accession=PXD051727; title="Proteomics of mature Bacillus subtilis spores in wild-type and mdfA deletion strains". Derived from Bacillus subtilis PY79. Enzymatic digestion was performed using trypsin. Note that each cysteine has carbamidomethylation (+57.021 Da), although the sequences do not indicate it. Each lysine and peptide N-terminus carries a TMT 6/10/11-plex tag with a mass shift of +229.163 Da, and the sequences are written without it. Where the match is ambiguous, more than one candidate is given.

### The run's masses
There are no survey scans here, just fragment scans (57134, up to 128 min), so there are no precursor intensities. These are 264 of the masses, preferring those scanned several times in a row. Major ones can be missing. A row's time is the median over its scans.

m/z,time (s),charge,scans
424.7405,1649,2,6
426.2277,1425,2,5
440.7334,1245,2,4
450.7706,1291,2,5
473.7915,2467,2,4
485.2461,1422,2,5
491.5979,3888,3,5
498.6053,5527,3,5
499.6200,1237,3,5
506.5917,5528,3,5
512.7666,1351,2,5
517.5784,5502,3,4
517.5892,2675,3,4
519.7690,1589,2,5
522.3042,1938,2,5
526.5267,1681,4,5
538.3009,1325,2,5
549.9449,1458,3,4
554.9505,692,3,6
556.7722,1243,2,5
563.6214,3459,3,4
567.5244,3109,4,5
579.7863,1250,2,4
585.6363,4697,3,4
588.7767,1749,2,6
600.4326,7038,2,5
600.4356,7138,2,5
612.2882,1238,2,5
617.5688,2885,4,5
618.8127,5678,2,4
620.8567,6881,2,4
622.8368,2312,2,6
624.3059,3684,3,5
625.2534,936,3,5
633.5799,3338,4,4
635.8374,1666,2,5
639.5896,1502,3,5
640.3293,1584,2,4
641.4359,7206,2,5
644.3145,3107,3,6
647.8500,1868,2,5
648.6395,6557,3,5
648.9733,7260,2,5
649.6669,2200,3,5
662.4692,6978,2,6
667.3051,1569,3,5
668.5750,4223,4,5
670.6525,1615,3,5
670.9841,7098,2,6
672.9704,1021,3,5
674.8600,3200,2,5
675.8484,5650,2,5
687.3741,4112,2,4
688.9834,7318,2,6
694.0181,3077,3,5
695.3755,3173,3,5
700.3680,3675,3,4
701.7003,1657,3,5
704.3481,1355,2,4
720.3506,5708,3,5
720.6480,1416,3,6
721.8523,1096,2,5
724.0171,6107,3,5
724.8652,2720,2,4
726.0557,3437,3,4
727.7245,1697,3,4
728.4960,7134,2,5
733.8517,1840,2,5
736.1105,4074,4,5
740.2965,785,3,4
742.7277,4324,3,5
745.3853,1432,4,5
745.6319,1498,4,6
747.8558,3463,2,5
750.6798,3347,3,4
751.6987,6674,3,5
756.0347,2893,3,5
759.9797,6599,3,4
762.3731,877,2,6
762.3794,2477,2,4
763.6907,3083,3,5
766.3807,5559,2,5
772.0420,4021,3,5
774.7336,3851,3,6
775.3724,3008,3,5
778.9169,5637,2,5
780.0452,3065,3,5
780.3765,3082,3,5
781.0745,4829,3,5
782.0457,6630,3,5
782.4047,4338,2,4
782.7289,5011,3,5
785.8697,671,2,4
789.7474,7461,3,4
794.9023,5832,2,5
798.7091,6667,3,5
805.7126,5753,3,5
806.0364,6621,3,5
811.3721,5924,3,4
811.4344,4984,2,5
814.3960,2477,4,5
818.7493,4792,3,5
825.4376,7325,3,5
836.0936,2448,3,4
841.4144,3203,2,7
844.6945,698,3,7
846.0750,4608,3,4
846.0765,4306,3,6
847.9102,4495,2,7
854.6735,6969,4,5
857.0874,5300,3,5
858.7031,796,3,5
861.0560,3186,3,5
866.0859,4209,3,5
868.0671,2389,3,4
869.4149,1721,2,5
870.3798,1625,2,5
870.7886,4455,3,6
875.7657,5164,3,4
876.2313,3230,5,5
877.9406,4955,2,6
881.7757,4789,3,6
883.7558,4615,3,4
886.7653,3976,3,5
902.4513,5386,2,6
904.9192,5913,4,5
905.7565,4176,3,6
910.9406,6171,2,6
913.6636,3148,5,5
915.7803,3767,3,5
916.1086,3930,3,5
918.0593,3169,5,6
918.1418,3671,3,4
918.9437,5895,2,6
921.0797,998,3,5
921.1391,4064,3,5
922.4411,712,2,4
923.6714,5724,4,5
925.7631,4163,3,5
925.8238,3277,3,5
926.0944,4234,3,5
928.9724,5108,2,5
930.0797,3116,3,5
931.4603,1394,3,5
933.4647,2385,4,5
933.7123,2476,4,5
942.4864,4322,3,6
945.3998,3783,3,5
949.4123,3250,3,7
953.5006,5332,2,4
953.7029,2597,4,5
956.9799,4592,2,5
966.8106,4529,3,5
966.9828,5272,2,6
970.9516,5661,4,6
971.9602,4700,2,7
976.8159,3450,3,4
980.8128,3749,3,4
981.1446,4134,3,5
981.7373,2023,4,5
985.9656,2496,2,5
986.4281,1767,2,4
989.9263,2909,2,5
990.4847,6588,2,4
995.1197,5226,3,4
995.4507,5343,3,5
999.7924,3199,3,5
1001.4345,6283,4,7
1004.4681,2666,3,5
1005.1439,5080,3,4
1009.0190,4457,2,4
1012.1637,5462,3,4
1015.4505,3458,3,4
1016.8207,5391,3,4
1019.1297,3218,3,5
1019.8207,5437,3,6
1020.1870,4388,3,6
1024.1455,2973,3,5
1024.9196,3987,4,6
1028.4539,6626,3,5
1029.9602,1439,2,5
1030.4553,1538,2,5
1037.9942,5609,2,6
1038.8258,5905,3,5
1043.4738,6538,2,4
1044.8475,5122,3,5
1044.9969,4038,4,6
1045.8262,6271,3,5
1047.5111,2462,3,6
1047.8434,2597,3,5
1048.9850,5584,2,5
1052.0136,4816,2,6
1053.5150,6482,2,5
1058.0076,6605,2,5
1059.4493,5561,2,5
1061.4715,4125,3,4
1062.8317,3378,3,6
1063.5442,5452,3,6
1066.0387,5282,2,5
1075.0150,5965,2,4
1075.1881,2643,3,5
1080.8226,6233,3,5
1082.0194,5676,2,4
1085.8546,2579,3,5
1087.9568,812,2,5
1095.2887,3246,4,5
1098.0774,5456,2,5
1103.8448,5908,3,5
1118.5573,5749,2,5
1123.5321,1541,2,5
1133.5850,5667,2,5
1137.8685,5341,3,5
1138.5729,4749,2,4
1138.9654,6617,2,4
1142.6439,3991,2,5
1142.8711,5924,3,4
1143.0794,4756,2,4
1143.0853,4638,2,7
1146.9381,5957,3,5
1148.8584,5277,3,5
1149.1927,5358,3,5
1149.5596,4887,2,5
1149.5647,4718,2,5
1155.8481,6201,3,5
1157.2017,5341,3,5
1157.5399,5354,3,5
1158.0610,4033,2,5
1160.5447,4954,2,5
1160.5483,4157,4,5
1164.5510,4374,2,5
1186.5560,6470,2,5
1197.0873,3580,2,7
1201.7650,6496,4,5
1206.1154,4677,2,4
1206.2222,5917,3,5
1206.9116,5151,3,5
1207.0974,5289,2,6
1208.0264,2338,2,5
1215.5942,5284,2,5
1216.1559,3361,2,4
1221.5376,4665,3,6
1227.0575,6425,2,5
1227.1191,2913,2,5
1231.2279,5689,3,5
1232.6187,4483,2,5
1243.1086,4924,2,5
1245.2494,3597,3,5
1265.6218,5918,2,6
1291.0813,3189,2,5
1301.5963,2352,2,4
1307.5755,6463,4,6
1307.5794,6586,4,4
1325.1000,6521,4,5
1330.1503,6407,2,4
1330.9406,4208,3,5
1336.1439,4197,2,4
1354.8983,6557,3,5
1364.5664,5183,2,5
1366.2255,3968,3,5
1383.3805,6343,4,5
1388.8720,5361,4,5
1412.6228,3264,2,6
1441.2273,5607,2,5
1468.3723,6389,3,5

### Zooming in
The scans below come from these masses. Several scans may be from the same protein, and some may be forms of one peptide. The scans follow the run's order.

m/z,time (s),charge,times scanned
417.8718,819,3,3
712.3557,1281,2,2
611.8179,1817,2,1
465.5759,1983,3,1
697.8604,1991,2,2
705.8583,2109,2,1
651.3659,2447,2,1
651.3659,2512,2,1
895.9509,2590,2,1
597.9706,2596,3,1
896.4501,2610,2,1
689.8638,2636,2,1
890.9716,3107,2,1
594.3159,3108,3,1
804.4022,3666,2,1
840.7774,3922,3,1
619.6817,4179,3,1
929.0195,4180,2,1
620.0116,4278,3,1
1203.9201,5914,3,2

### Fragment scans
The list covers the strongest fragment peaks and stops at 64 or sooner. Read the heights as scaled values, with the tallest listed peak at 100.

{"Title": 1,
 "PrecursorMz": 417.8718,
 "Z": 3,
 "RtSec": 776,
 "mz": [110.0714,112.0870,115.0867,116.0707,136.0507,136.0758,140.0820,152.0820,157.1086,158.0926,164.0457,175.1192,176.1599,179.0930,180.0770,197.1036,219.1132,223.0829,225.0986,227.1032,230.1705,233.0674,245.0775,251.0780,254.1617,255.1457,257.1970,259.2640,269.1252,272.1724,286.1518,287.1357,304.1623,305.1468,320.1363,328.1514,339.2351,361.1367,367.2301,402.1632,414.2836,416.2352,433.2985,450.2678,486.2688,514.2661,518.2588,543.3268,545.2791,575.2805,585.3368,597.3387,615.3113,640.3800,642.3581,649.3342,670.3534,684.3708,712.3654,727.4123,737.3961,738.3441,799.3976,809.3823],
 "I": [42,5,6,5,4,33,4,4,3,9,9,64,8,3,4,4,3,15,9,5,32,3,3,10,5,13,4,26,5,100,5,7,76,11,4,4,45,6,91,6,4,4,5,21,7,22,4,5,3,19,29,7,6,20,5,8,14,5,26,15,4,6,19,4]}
Interpreted peaks: 367.23 b1; 304.16 y2; 175.12 y1; 339.24 a1; 110.07 immonium H; 136.08 immonium Y; 230.17 whole tag; 514.27 b2; 450.27 b2-CH4SO; 575.28 y5; 670.35 b4-CH4SO; 158.09 y1-NH3; 649.33 a3; 486.27 a2; 287.14 y2-NH3; 402.16 y3-NH3; 738.34 y6; 112.09 immonium R-NH3; 286.15 y2-H2O; 518.26 y4; 157.11 y1-H2O; 245.08 int(N(deam)E)
Possible peptides:
1. HM(ox)YGVN(deam)ER (confident)

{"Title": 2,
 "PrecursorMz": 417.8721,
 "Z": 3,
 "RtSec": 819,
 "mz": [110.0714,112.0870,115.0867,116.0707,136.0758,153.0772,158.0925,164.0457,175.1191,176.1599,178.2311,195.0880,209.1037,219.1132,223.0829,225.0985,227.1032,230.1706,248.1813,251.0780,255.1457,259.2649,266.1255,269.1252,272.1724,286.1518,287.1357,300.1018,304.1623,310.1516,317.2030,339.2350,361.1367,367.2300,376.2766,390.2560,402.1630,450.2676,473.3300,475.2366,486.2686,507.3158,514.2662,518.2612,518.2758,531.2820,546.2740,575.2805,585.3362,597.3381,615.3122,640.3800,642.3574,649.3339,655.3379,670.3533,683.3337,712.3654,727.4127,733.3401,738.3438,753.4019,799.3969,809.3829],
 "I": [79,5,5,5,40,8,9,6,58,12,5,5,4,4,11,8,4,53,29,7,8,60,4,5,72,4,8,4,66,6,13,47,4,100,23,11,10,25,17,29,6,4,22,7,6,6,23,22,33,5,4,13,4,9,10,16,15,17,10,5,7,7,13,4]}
Same precursor as scan 1. Shared peaks include scan 1's b1, b2, y1, y2, y4, y5 and y6.
Interpreted peaks: 367.23 b1; 110.07 immonium H; 304.16 y2; 175.12 y1; 230.17 whole tag; 339.24 a1; 136.08 immonium Y; 450.27 b2-CH4SO; 514.27 b2; 575.28 y5; 670.35 b4-CH4SO; 402.16 y3-NH3; 158.09 y1-NH3; 649.33 a3; 287.14 y2-NH3; 738.34 y6; 518.26 y4; 486.27 a2; 112.09 immonium R-NH3; 286.15 y2-H2O
Possible peptides:
1. HM(ox)YGVN(deam)ER (confident)

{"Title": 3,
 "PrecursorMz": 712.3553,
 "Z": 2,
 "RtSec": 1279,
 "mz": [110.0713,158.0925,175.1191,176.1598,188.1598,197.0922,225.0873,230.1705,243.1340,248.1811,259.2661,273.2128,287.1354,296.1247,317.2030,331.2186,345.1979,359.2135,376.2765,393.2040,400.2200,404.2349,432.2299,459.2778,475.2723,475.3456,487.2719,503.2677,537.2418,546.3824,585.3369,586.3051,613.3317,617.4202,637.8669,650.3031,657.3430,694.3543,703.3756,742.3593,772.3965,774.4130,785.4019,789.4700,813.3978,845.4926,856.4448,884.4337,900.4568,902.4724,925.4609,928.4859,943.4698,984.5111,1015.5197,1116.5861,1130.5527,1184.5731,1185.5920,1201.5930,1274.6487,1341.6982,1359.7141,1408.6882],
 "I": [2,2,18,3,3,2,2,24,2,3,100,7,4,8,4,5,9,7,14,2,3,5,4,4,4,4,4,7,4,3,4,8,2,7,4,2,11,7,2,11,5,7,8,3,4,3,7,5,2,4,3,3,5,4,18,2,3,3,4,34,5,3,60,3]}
Interpreted peaks: 230.17 whole tag; 175.12 y1; 1015.52 y10-CH4SO; 657.34 b5-CH4SO; 345.20 b1; 785.40 b6-CH4SO; 586.31 b4-CH4SO; 503.27 b3; 774.41 y7; 943.47 b8-CH4SO; 404.23 a2; 1185.59 b10-CH4SO; 432.23 b2; 475.27 a3; 317.20 a1; 287.14 y2-NH3; 928.49 y9-CH4SO; 400.22 y3-NH3; 158.09 y1-NH3; 703.38 y6; 650.30 b4
Possible peptides:
1. DSAM(ox)AQASLER (fairly confident)

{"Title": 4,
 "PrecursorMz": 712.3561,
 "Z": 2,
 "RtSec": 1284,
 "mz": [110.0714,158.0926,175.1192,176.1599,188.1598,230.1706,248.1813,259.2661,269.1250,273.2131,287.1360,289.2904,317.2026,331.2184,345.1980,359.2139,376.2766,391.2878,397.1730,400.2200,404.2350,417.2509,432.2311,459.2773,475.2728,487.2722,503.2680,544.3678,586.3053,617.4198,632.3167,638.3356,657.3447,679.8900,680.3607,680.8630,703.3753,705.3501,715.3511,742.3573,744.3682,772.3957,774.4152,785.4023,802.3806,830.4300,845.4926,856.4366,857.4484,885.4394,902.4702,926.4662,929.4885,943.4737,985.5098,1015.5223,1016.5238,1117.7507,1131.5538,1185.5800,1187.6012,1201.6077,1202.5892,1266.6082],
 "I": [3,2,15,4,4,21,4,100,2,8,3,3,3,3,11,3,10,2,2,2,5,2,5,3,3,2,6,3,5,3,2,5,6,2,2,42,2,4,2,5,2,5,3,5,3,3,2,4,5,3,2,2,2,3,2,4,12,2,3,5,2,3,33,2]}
Same precursor as scan 3 and at about the same time. Shared peaks include scan 3's b1, b2, b3, y1, y6 and y7.
Interpreted peaks: 230.17 whole tag; 175.12 y1; 345.20 b1; 657.34 b5-CH4SO; 503.27 b3; 432.23 b2; 586.31 b4-CH4SO; 785.40 b6-CH4SO; 857.45 y8-CH4SO; 404.24 a2; 1015.52 y10-CH4SO; 856.44 b7-CH4SO; 475.27 a3; 774.42 y7; 317.20 a1; 287.14 y2-NH3; 943.47 b8-CH4SO; 158.09 y1-NH3; 680.36 p-CH4SO 2+; 703.38 y6; 417.25 y3; 400.22 y3-NH3
Possible peptides:
1. DSAM(ox)AQASLER (fairly confident)

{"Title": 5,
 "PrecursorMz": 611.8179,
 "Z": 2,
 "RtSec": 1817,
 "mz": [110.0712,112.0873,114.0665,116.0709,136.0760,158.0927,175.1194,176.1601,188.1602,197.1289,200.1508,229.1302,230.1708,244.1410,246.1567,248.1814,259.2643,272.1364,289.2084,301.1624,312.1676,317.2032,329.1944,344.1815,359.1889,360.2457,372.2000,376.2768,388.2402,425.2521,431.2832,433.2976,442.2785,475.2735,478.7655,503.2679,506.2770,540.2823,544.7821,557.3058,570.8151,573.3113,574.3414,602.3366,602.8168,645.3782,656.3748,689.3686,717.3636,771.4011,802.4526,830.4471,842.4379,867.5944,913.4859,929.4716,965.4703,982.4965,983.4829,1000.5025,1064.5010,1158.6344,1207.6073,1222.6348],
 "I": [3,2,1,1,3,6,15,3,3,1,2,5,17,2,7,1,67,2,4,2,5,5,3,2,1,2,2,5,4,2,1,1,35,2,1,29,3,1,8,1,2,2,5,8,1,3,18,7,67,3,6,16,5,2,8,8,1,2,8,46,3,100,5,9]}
Interpreted peaks: 717.36 b5; 442.28 y4-CH4SO; 503.27 b3; 656.37 y6-CH4SO; 230.17 whole tag; 830.45 b6; 175.12 y1; 1222.63 p; 913.49 b7-CH4SO; 602.34 b4; 689.37 a5; 246.16 y2; 802.45 a6; 158.09 y1-NH3; 574.34 a4; 842.44 y8-CH4SO; 317.20 b1; 229.13 y2-NH3; 388.24 b2; 289.21 a1; 771.40 y7-CH4SO; 506.28 y4; 329.19 y3-CH4SO; 475.27 a3; 360.25 a2; 112.09 immonium R-NH3; 557.31 y5-CH4SO; 602.82 p-H2O 2+
Possible peptides:
1. SADVDLM(ox)AR (confident)

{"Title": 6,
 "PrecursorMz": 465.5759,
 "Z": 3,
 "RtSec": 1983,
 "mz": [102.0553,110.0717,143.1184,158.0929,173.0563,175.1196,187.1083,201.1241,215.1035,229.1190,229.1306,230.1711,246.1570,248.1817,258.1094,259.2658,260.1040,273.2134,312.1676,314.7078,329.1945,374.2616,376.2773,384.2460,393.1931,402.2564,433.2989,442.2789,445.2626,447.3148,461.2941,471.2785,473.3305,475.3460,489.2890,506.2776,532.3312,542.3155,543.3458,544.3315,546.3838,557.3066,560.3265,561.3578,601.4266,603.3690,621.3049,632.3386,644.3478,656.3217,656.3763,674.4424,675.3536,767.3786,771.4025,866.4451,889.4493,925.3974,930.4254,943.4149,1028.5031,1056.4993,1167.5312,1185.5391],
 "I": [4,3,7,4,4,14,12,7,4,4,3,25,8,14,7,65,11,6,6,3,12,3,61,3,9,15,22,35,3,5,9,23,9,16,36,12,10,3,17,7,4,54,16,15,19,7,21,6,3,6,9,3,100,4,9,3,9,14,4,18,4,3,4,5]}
Relative to scan 5, this peptide measures about 172.08 Da heavier. Recurring here: scan 5's y1, y2 and y4. Shifted by that mass: scan 5's b1 to 489.29 (b3 here), b2 to 560.33 (b4 here), b3 to 675.35 (b5 here), b5 to 889.45 (b7 here).
Interpreted peaks: 675.35 b5; 557.31 y5-CH4SO; 489.29 b3; 442.28 y4-CH4SO; 230.17 whole tag; 471.28 b3-H2O; 621.30 y5; 560.33 b4; 402.26 b2; 175.12 y1; 506.28 y4; 329.19 y3-CH4SO; 532.33 a4; 393.19 y3; 461.29 a3; 771.40 y7-CH4SO; 889.45 b7; 656.38 y6-CH4SO; 246.16 y2; 273.21 a1; 158.09 y1-NH3; 229.13 y2-NH3; 374.26 a2; 542.32 b4-H2O; 384.25 b2-H2O
Possible peptides:
1. ATSADVDLM(ox)AR (confident)

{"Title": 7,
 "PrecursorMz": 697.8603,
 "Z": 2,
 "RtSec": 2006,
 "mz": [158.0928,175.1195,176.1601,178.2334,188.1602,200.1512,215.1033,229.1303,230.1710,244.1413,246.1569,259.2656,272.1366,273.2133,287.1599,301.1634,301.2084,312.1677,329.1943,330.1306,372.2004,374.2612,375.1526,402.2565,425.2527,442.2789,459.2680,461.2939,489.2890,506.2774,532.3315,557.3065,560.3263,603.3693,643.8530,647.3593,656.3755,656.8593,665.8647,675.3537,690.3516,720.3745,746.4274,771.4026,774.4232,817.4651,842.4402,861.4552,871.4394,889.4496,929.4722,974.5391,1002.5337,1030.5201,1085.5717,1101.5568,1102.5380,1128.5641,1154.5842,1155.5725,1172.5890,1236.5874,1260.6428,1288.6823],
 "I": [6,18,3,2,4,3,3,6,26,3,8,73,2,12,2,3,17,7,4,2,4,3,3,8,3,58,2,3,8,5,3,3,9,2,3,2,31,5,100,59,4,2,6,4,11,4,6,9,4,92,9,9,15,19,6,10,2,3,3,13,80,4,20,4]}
Same neutral mass as scan 6, at another charge and at about the same time. Shared peaks include that scan's b2, b3, b4, b5, b7, y1, y2 and y4.
Interpreted peaks: 665.86 p-CH4SO 2+; 889.45 b7; 675.35 b5; 442.28 y4-CH4SO; 656.38 y6-CH4SO; 230.17 whole tag; 1030.52 y10-CH4SO; 175.12 y1; 301.21 b1; 1002.53 b8; 273.21 a1; 774.42 b6; 929.47 y9-CH4SO; 560.33 b4; 974.54 a8; 861.46 a7; 402.26 b2; 489.29 b3; 246.16 y2; 746.43 a6; 229.13 y2-NH3; 1085.57 b9-CH4SO; 842.44 y8-CH4SO; 158.09 y1-NH3; 506.28 y4; 329.19 y3-CH4SO; 871.44 b7-H2O; 771.40 y7-CH4SO; 557.31 y5-CH4SO; 532.33 a4; 374.26 a2; 461.29 a3; 375.15 int(TSAD); 647.36 a5; 720.37 y6; 330.13 int(DVD)
Possible peptides:
1. ATSADVDLM(ox)AR (confident)

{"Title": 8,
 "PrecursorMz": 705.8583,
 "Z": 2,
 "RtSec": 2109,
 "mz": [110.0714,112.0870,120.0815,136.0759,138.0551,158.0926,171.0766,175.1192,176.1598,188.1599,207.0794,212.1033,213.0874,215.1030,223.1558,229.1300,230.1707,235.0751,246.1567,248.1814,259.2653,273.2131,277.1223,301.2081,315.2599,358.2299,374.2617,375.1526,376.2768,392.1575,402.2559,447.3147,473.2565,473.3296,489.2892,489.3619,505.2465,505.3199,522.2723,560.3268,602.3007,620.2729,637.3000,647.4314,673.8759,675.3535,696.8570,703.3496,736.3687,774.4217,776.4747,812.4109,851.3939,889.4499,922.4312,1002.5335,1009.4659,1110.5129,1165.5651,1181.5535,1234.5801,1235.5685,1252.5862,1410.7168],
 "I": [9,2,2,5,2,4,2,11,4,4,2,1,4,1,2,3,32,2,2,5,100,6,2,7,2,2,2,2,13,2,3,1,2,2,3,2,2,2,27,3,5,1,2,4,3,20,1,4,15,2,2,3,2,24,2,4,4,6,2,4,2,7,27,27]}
Against scan 7, this peptide measures about 16.00 Da heavier. Shared peaks include that scan's b3, b4, b5, b6, b7, b8, y1 and y2. Shifted by that mass: that scan's y4 to 522.27, y6 to 736.37.
Interpreted peaks: 230.17 whole tag; 1410.72 p; 522.27 y4; 889.45 b7; 675.35 b5; 736.37 y6; 175.12 y1; 301.21 b1; 1110.51 y10; 273.21 a1; 1009.47 y9; 158.09 y1-NH3; 1002.53 b8; 489.29 b3; 402.26 b2; 229.13 y2-NH3; 560.33 b4; 392.16 y3-NH3; 1165.57 b9; 774.42 b6; 851.39 y7; 246.16 y2; 505.25 y4-NH3; 637.30 y5; 374.26 a2; 375.15 int(TSAD); 922.43 y8; 112.09 immonium R-NH3; 620.27 y5-NH3; 696.86 p-H2O 2+
Possible peptides:
1. ATSADVDLM(diox)AR (fairly confident)

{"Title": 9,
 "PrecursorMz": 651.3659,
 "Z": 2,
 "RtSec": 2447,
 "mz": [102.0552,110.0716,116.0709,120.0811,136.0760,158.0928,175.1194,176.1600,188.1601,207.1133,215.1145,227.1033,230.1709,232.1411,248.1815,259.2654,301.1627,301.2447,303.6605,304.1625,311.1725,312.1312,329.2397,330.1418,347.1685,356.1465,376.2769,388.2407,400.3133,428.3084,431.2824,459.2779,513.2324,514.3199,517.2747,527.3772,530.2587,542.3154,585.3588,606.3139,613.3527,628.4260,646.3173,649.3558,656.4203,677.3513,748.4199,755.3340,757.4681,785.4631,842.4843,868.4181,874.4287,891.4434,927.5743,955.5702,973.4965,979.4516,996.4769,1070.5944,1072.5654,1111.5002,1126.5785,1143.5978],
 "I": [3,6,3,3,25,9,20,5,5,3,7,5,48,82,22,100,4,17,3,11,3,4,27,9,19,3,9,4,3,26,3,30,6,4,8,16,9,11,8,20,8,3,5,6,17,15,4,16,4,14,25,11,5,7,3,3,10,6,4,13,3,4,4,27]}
Interpreted peaks: 232.14 y2; 230.17 whole tag; 329.24 b1; 428.31 b2; 842.48 b6; 175.12 y1; 347.17 y3; 656.42 b4; 301.24 a1; 527.38 b3; 785.46 b5; 1070.59 b8; 973.50 y9; 330.14 y3-NH3; 158.09 y1-NH3; 517.27 y5; 215.11 y2-NH3; 874.43 y8; 646.32 y6; 757.47 a5; 400.31 a2; 955.57 b7; 628.43 a4; 102.06 immonium E; 927.57 a7
Possible peptides:
1. VVVEEGIN(deam)GR (confident)

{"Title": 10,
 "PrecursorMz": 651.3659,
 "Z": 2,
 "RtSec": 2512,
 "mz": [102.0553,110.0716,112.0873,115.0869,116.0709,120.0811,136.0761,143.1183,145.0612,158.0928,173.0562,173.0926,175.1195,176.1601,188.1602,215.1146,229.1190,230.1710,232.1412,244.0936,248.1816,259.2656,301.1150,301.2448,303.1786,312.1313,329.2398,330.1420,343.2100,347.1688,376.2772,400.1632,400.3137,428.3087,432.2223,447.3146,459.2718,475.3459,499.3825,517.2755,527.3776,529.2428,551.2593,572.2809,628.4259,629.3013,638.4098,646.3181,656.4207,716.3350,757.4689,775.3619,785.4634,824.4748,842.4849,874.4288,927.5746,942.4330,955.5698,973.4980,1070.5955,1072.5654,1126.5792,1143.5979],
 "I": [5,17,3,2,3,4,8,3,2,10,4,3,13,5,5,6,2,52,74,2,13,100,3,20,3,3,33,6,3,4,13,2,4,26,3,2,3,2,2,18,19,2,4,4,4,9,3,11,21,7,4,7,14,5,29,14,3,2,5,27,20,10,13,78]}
The same precursor as scan 9. Shared peaks include scan 9's b8, y1, y2, y3, y5, y6, y8 and y9.
Interpreted peaks: 232.14 y2; 230.17 whole tag; 329.24 b1; 842.48 b6; 973.50 y9; 428.31 b2; 656.42 b4; 301.24 a1; 1070.60 b8; 527.38 b3; 517.28 y5; 785.46 b5; 874.43 y8; 175.12 y1; 646.32 y6; 158.09 y1-NH3; 775.36 y7; 215.11 y2-NH3; 330.14 y3-NH3; 955.57 b7; 824.47 b6-H2O; 102.06 immonium E; 400.31 a2; 347.17 y3; 757.47 a5; 173.06 int(N(deam)G); 628.43 a4; 927.57 a7; 112.09 immonium R-NH3; 638.41 b4-H2O; 145.06 int(N(deam)G-CO); 229.12 int(VE); 499.38 a3
Possible peptides:
1. VVVEEGIN(deam)GR (confident)

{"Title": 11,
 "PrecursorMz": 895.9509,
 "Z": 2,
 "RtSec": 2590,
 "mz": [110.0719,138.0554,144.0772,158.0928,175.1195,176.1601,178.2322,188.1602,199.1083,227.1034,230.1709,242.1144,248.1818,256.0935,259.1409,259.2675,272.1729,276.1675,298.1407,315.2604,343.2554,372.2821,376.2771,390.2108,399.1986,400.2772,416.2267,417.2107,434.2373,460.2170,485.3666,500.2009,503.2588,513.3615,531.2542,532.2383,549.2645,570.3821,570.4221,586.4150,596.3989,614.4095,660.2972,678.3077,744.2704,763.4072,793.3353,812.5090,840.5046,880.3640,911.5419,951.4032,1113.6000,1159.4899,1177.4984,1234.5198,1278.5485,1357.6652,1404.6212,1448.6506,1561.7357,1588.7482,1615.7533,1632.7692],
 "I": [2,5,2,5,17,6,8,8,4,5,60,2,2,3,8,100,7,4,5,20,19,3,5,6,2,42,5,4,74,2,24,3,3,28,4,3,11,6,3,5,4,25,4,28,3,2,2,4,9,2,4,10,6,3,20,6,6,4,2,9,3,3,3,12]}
Interpreted peaks: 434.24 y4; 230.17 whole tag; 400.28 b2; 513.36 b3; 678.31 y6; 614.41 b4; 485.37 a3; 1177.50 y11; 315.26 a1; 343.26 b1; 175.12 y1; 549.26 y5; 951.40 y9; 1448.65 y14; 840.50 b6; 259.14 y2-NH3; 1278.55 y12; 1113.60 b9; 227.10 int(PE); 586.42 a4; 158.09 y1-NH3; 416.23 y4-H2O; 298.14 int(PEA); 417.21 y4-NH3; 911.54 b7; 596.40 b4-H2O; 531.25 y5-H2O; 660.30 y6-H2O; 199.11 int(TP); 1357.67 b11; 812.51 a6; 276.17 y2; 532.24 y5-NH3; 500.20 int(PEASD); 372.28 a2; 1159.49 y11-H2O; 880.36 y8; 793.34 y7
Possible peptides:
1. LGITPEASDEDGTTR (confident)

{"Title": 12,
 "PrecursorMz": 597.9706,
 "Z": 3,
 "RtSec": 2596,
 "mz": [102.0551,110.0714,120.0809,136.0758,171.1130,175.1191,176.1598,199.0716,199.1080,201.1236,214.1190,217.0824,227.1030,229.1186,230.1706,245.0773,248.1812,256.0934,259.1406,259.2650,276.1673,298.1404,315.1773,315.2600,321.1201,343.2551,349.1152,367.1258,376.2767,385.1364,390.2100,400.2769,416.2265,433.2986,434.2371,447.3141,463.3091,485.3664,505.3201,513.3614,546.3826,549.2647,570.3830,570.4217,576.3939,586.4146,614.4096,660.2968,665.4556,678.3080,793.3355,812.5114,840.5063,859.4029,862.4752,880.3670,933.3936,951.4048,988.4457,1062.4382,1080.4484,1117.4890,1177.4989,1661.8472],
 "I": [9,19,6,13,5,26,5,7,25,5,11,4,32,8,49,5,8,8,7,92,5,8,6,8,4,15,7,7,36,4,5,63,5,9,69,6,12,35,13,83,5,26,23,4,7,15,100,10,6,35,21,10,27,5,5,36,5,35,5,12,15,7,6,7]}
Interpreted peaks: 614.41 b4; 513.36 b3; 434.24 y4; 400.28 b2; 230.17 whole tag; 880.37 y8; 678.31 y6; 485.37 a3; 951.40 y9; 227.10 int(PE); 840.51 b6; 549.26 y5; 175.12 y1; 199.11 int(TP); 793.34 y7; 343.26 b1; 1080.45 y10; 586.41 a4; 1062.44 y10-H2O; 812.51 a6; 660.30 y6-H2O; 102.06 immonium E; 298.14 int(PEA); 315.26 a1; 259.14 y2-NH3; 1177.50 y11; 171.11 int(GI); 933.39 y9-H2O; 276.17 y2; 245.08 int(DE); 416.23 y4-H2O; 217.08 int(DE-CO)
Possible peptides:
1. LGITPEASDEDGTTR isolated at M+1 (confident)

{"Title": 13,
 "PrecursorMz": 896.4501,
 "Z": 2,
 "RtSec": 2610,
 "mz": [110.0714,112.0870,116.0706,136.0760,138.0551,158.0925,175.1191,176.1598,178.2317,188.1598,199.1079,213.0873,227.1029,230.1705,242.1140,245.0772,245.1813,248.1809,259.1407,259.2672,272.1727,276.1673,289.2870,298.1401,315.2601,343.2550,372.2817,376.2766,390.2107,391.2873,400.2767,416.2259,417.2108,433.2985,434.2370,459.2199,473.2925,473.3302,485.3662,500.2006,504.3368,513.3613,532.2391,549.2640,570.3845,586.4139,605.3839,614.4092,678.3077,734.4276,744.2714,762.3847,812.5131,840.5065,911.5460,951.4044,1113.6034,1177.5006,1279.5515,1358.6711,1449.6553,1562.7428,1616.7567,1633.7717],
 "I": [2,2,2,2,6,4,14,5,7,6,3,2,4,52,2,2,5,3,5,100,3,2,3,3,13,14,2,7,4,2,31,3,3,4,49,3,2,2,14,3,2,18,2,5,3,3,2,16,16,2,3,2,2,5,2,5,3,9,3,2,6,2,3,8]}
Interpreted peaks: 230.17 whole tag; 434.24 y4; 400.28 b2; 513.36 b3; 678.31 y6; 614.41 b4; 485.37 a3; 175.12 y1; 343.26 b1; 315.26 a1; 1177.50 y11; 549.26 y5; 840.51 b6; 951.40 y9; 259.14 y2-NH3; 227.10 int(PE); 158.09 y1-NH3; 416.23 y4-H2O; 500.20 int(PEASD); 1113.60 b9; 298.14 int(PEA); 586.41 a4; 417.21 y4-NH3; 199.11 int(TP); 372.28 a2; 276.17 y2; 812.51 a6; 245.08 int(DE); 532.24 y5-NH3; 112.09 immonium R-NH3; 911.55 b7
Possible peptides:
1. LGITPEASDEDGTTR isolated at M+1 (confident)

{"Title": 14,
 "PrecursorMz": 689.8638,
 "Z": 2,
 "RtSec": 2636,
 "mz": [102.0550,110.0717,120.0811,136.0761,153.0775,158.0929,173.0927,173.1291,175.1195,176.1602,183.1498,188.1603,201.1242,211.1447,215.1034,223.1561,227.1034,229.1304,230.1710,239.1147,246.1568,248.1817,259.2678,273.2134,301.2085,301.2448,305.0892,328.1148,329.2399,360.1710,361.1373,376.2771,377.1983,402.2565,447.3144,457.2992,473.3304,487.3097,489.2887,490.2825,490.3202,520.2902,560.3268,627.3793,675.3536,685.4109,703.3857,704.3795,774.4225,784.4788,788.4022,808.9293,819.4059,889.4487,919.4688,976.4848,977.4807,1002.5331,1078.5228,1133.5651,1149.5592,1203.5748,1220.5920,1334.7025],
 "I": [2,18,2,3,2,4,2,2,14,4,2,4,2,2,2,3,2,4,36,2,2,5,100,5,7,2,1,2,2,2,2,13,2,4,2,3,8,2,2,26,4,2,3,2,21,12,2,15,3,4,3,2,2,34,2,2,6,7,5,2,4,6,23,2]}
Compared with scan 6, the neutral mass is about 15.99 Da lighter. The peaks in common include scan 6's b2, b3, b4, b5, b7, y1 and y2. Shifted by that mass: scan 6's y3 to 377.20, y4 to 490.28.
Interpreted peaks: 230.17 whole tag; 889.45 b7; 490.28 y4; 675.35 b5; 704.38 y6; 175.12 y1; 1002.53 b8; 301.21 b1; 977.48 y9; 273.21 a1; 1078.52 y10; 229.13 y2-NH3; 402.26 b2; 158.09 y1-NH3; 560.33 b4; 774.42 b6; 377.20 y3; 489.29 b3; 360.17 y3-NH3; 246.16 y2; 819.41 y7; 1133.57 b9
Possible peptides:
1. ATSADVDLMAR (confident)

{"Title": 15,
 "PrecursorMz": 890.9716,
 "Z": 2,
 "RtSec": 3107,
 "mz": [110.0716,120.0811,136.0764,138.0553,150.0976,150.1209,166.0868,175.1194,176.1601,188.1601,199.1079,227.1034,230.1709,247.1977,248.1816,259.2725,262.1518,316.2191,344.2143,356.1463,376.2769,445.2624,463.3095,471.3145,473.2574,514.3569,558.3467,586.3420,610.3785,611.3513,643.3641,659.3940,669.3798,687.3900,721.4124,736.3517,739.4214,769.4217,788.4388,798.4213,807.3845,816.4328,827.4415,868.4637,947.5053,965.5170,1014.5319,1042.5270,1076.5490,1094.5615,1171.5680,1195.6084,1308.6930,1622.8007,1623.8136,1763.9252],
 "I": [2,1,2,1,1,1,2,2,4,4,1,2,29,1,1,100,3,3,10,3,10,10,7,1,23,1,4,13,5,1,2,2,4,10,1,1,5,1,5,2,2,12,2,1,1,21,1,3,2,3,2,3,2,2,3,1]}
Interpreted peaks: 230.17 whole tag; 473.26 b2; 965.52 y6; 586.34 b3; 816.43 b5; 687.39 b4; 376.28 y1; 344.21 b1; 445.26 a2; 463.31 y2; 610.38 y3; 788.44 a5; 739.42 y4; 558.35 a3; 669.38 b4-H2O; 316.22 a1; 356.15 int(EPE); 1094.56 y7; 1195.61 y8; 1042.53 b7; 659.39 a4; 1171.57 b8; 227.10 int(EP); 798.42 b5-H2O; 1076.55 y7-H2O; 1308.69 y9; 868.46 y5; 120.08 immonium F; 1014.53 a7; 199.11 int(EP-CO); 721.41 y4-H2O; 947.51 y6-H2O
Possible peptides:
1. NELTEPEEFSK (confident)

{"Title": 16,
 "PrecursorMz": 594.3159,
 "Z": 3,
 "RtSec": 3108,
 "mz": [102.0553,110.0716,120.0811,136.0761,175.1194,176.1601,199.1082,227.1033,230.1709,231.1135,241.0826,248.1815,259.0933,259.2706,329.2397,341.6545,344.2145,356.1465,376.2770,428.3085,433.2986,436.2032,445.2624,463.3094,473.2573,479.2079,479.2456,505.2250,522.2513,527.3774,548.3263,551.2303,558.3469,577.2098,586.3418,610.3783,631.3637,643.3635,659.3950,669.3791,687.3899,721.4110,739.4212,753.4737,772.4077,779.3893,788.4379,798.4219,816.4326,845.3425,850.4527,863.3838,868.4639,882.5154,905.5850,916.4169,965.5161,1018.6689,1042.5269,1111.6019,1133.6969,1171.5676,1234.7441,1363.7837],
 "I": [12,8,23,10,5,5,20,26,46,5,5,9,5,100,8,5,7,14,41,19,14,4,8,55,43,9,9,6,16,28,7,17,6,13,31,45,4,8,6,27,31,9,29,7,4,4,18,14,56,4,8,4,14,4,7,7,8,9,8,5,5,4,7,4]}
Same neutral mass as scan 15, at another charge and at about the same time. Recurring here: scan 15's b7, b8, y1, y2, y3, y4, y5 and y6.
Interpreted peaks: 816.43 b5; 463.31 y2; 230.17 whole tag; 610.38 y3; 473.26 b2; 376.28 y1; 586.34 b3; 687.39 b4; 739.42 y4; 669.38 b4-H2O; 227.10 int(EP); 120.08 immonium F; 199.11 int(EP-CO); 788.44 a5; 356.15 int(EPE); 868.46 y5; 798.42 b5-H2O; 102.06 immonium E; 721.41 y4-H2O; 965.52 y6; 1042.53 b7; 850.45 y5-H2O; 445.26 a2; 344.21 b1; 659.40 a4; 558.35 a3; 259.09 int(EE); 241.08 int(EE-H2O); 1171.57 b8
Possible peptides:
1. NELTEPEEFSK (confident)

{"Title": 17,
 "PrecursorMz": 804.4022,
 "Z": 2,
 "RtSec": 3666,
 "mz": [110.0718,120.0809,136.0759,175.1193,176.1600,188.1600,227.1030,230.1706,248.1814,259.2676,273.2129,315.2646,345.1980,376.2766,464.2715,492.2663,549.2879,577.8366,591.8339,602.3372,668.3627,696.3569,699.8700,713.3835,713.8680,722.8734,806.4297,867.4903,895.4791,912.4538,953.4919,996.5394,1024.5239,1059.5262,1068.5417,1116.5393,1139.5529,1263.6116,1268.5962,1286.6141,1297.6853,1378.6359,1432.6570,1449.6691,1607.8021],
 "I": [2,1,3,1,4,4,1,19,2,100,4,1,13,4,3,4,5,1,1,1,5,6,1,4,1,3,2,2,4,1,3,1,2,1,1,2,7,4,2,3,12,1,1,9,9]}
Interpreted peaks: 230.17 whole tag; 345.20 b1; 1297.69 b7; 1607.80 p; 696.36 b4; 668.36 a4; 549.29 b3; 1263.61 y8; 492.27 b2; 136.08 immonium Y; 464.27 a2; 1116.54 y7; 912.45 y5; 1059.53 y6; 591.83 b6 2+; 120.08 immonium F; 713.87 b8 2+; 602.34 int(KED)
Possible peptides:
1. DFGFKEDEY (confident)

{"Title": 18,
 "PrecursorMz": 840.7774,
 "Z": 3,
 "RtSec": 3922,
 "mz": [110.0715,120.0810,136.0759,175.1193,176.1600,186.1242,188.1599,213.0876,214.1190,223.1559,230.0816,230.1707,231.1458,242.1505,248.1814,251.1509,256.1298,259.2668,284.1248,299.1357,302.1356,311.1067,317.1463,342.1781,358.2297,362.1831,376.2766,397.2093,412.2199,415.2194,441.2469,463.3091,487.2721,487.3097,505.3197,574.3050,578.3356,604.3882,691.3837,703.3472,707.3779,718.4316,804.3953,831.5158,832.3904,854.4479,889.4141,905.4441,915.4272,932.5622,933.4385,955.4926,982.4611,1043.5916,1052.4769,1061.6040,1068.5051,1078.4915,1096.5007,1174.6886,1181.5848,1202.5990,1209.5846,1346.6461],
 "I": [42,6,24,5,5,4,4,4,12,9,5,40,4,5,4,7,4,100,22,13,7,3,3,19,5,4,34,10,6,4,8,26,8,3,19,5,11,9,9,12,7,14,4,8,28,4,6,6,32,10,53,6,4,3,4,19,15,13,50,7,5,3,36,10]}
Interpreted peaks: 933.44 b6; 1096.50 b7; 110.07 immonium H; 230.17 whole tag; 1209.58 b8; 376.28 y1; 915.43 b6-H2O; 832.39 b5; 136.08 immonium Y; 505.32 y2; 1061.60 y7; 1068.51 a7; 718.43 y4; 1078.49 b7-H2O; 703.35 b4; 214.12 int(NV); 1346.65 b9; 932.56 y6; 223.16 int(IH-CO); 604.39 y3; 487.27 b2; 831.52 y5; 251.15 int(IH); 1174.69 y8; 905.44 a6; 358.23 b1; 574.31 b3; 1181.58 a8; 186.12 int(NV-CO); 804.40 a5; 1043.59 y7-H2O; 487.31 y2-H2O
Possible peptides:
1. QESEETYIHIETLNVEK (confident)

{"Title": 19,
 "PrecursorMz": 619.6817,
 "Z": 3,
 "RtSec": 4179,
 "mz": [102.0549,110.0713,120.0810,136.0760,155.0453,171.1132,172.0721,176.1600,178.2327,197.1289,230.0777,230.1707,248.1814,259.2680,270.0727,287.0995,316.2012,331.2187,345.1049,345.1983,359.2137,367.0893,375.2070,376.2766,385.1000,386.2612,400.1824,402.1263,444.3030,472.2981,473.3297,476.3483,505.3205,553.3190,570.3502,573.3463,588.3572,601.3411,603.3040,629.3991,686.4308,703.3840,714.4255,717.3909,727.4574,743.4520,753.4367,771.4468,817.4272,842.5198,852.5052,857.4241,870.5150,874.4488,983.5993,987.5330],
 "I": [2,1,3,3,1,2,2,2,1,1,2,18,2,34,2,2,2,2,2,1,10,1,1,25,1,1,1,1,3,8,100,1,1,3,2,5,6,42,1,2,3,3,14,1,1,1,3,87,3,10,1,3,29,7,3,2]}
Interpreted peaks: 473.33 y2; 771.45 b5; 601.34 b3; 870.52 b6; 376.28 y1; 230.17 whole tag; 714.43 b4; 842.52 a6; 359.21 b1; 472.30 b2; 874.45 y6; 588.36 y3; 573.35 a3; 444.30 a2; 857.42 y6-NH3; 753.44 b5-H2O; 686.43 a4; 983.60 b7; 817.43 y5; 703.38 y4; 230.08 int(ND); 172.07 int(GN); 331.22 a1; 345.10 int(NDD); 287.10 int(GND); 102.05 immonium E; 987.53 y7; 171.11 int(IG); 570.35 y3-H2O; 743.45 a5; 402.13 int(GNDD); 852.51 b6-H2O; 400.18 int(LGND)
Possible peptides:
1. EIEIGVLGNDDPK (confident)

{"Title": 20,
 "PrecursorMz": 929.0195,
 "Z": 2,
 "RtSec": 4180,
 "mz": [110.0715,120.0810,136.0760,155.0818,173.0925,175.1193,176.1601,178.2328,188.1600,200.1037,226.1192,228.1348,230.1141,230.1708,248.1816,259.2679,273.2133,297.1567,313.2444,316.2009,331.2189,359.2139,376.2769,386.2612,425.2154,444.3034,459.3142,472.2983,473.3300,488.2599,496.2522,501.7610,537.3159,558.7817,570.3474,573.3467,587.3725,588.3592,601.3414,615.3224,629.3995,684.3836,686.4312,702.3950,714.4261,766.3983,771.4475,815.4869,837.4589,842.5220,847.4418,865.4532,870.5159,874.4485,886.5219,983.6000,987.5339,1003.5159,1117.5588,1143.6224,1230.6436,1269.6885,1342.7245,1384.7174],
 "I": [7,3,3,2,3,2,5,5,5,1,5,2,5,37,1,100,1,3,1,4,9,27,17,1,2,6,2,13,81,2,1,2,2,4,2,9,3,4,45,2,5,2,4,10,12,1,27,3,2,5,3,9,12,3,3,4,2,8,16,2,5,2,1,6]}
The same neutral mass as scan 19, in a different charge state and at about the same time. The peaks in common include that scan's b5, b6, b7, y1, y2, y3, y6 and y7.
Interpreted peaks: 473.33 y2; 601.34 b3; 230.17 whole tag; 359.21 b1; 771.45 b5; 376.28 y1; 472.30 b2; 870.52 b6; 714.43 b4; 331.22 a1; 573.35 a3; 444.30 a2; 1384.72 b11; 842.52 a6; 686.43 a4; 588.36 y3; 983.60 b7; 874.45 y6; 570.35 y3-H2O; 1143.62 y9; 987.53 y7; 1269.69 b10
Possible peptides:
1. EIEIGVLGNDDPK (confident)

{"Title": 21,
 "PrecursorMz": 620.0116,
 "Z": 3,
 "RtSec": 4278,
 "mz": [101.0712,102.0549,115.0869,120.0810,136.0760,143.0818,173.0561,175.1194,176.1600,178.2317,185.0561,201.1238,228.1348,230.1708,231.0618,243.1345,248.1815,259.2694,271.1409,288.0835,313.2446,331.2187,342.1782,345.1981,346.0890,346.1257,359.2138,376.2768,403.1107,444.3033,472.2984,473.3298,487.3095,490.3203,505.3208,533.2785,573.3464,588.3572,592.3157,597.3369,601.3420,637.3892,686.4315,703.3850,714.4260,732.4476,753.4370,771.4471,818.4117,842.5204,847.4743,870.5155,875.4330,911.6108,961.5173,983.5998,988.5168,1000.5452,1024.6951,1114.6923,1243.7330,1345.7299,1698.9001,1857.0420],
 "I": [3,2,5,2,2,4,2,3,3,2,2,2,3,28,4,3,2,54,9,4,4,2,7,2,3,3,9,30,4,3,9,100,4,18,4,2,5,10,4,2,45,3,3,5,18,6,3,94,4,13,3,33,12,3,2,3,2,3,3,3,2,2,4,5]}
Compared with scan 20, the neutral mass is about 0.99 Da heavier. The peaks in common include that scan's b3, b4, b5, b6, b7, y1, y2 and y3. Moved by the same mass: scan 20's y6 to 875.43, y7 to 988.52.
Interpreted peaks: 473.33 y2; 771.45 b5; 601.34 b3; 870.52 b6; 376.28 y1; 230.17 whole tag; 714.43 b4; 842.52 a6; 875.43 y6; 588.36 y3; 359.21 b1; 472.30 b2; 573.35 a3; 703.39 y4; 818.41 y5; 231.06 int(N(deam)D); 403.11 int(GN(deam)DD); 288.08 int(GN(deam)D); 346.09 int(N(deam)DD); 983.60 b7; 686.43 a4; 444.30 a2; 243.13 int(IE); 753.44 b5-H2O; 102.05 immonium E; 173.06 int(GN(deam)); 331.22 a1; 988.52 y7
Possible peptides:
1. EIEIGVLGN(deam)DDPK (confident)

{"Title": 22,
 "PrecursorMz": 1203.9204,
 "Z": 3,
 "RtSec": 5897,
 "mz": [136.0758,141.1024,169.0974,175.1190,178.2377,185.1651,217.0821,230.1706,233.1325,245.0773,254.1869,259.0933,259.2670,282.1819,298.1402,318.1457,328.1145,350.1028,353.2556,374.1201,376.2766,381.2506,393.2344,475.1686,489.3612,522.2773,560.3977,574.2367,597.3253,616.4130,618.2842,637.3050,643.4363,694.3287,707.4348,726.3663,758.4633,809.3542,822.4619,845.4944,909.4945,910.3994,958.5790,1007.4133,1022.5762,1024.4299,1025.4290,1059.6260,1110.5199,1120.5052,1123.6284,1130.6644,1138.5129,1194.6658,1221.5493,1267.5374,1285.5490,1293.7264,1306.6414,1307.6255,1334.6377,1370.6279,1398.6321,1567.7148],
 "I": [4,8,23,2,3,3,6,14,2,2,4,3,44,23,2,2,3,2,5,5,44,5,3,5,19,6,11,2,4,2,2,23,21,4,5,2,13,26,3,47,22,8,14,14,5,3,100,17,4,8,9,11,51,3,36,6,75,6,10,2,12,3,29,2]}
Interpreted peaks: 1025.43 b7; 1285.55 b9; 1138.51 b8; 845.49 y6-CH4SO; 376.28 y1; 1221.55 b9-CH4SO; 1398.63 b10; 809.35 b5; 637.31 b3; 282.18 int(IPA); 169.10 int(PA); 909.49 y6; 643.44 y4-CH4SO; 489.36 y2; 1059.63 y8-CH4SO; 230.17 whole tag; 1007.41 b7-H2O; 958.58 y7-CH4SO; 758.46 y5-CH4SO; 1334.64 b10-CH4SO; 1130.66 y9-CH4SO; 560.40 y3; 1123.63 y8; 1120.51 b8-H2O; 910.40 b6; 141.10 int(PA-CO); 522.28 b2; 217.08 int(DT); 1293.73 y10-CH4SO; 1267.54 b9-H2O; 707.43 y4; 381.25 int(PAIV); 475.17 int(TDEE); 1022.58 y7; 374.12 int(DEE); 597.33 int(PAIVTD); 136.08 immonium Y; 1110.52 a8; 694.33 b4; 259.09 int(EE); 822.46 y5; 393.23 b1; 1194.67 y9; 245.08 int(ED); 350.10 int(SDM(ox))
Possible peptides:
1. YEDGDTDLM(ox)IPAIVTDEEYATISDM(ox)AIK (confident)

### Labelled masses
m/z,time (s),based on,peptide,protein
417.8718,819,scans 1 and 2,HM(ox)YGVN(deam)ER,rpsD
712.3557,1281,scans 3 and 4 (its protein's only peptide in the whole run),DSAM(ox)AQASLER,hisK (rests on one peptide)
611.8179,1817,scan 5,SADVDLM(ox)AR,cwlJ
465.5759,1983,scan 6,ATSADVDLM(ox)AR,cwlJ
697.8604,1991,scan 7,ATSADVDLM(ox)AR,cwlJ
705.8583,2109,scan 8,ATSADVDLM(diox)AR,cwlJ
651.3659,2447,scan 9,VVVEEGIN(deam)GR,ddl
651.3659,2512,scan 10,VVVEEGIN(deam)GR,ddl
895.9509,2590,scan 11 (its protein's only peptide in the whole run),LGITPEASDEDGTTR,yjjA (rests on one peptide)
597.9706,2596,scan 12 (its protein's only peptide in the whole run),LGITPEASDEDGTTR isolated at M+1,yjjA (rests on one peptide)
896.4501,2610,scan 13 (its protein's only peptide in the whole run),LGITPEASDEDGTTR isolated at M+1,yjjA (rests on one peptide)
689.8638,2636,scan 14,ATSADVDLMAR,cwlJ
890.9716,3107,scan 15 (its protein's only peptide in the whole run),NELTEPEEFSK,pcrA (rests on one peptide)
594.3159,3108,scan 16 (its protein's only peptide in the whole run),NELTEPEEFSK,pcrA (rests on one peptide)
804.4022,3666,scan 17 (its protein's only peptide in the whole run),DFGFKEDEY,era (rests on one peptide)
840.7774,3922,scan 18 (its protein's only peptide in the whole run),QESEETYIHIETLNVEK,yocL (rests on one peptide)
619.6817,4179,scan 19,EIEIGVLGNDDPK,ddl
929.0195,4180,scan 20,EIEIGVLGNDDPK,ddl
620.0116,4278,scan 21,EIEIGVLGN(deam)DDPK,ddl
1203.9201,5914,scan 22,YEDGDTDLM(ox)IPAIVTDEEYATISDM(ox)AIK,ddl

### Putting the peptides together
- Scans 5, 6, 7, 8 and 14: 2 peptides of Cell wall hydrolase CwlJ (cwlJ, P42249). These scans cover residues 6-16 of its 142 residues.
- Scans 9, 10, 19, 20, 21 and 22: 3 peptides of D-alanine--D-alanine ligase (ddl, P96612). These scans cover residues 209-231 and 251-278 of its 354 residues.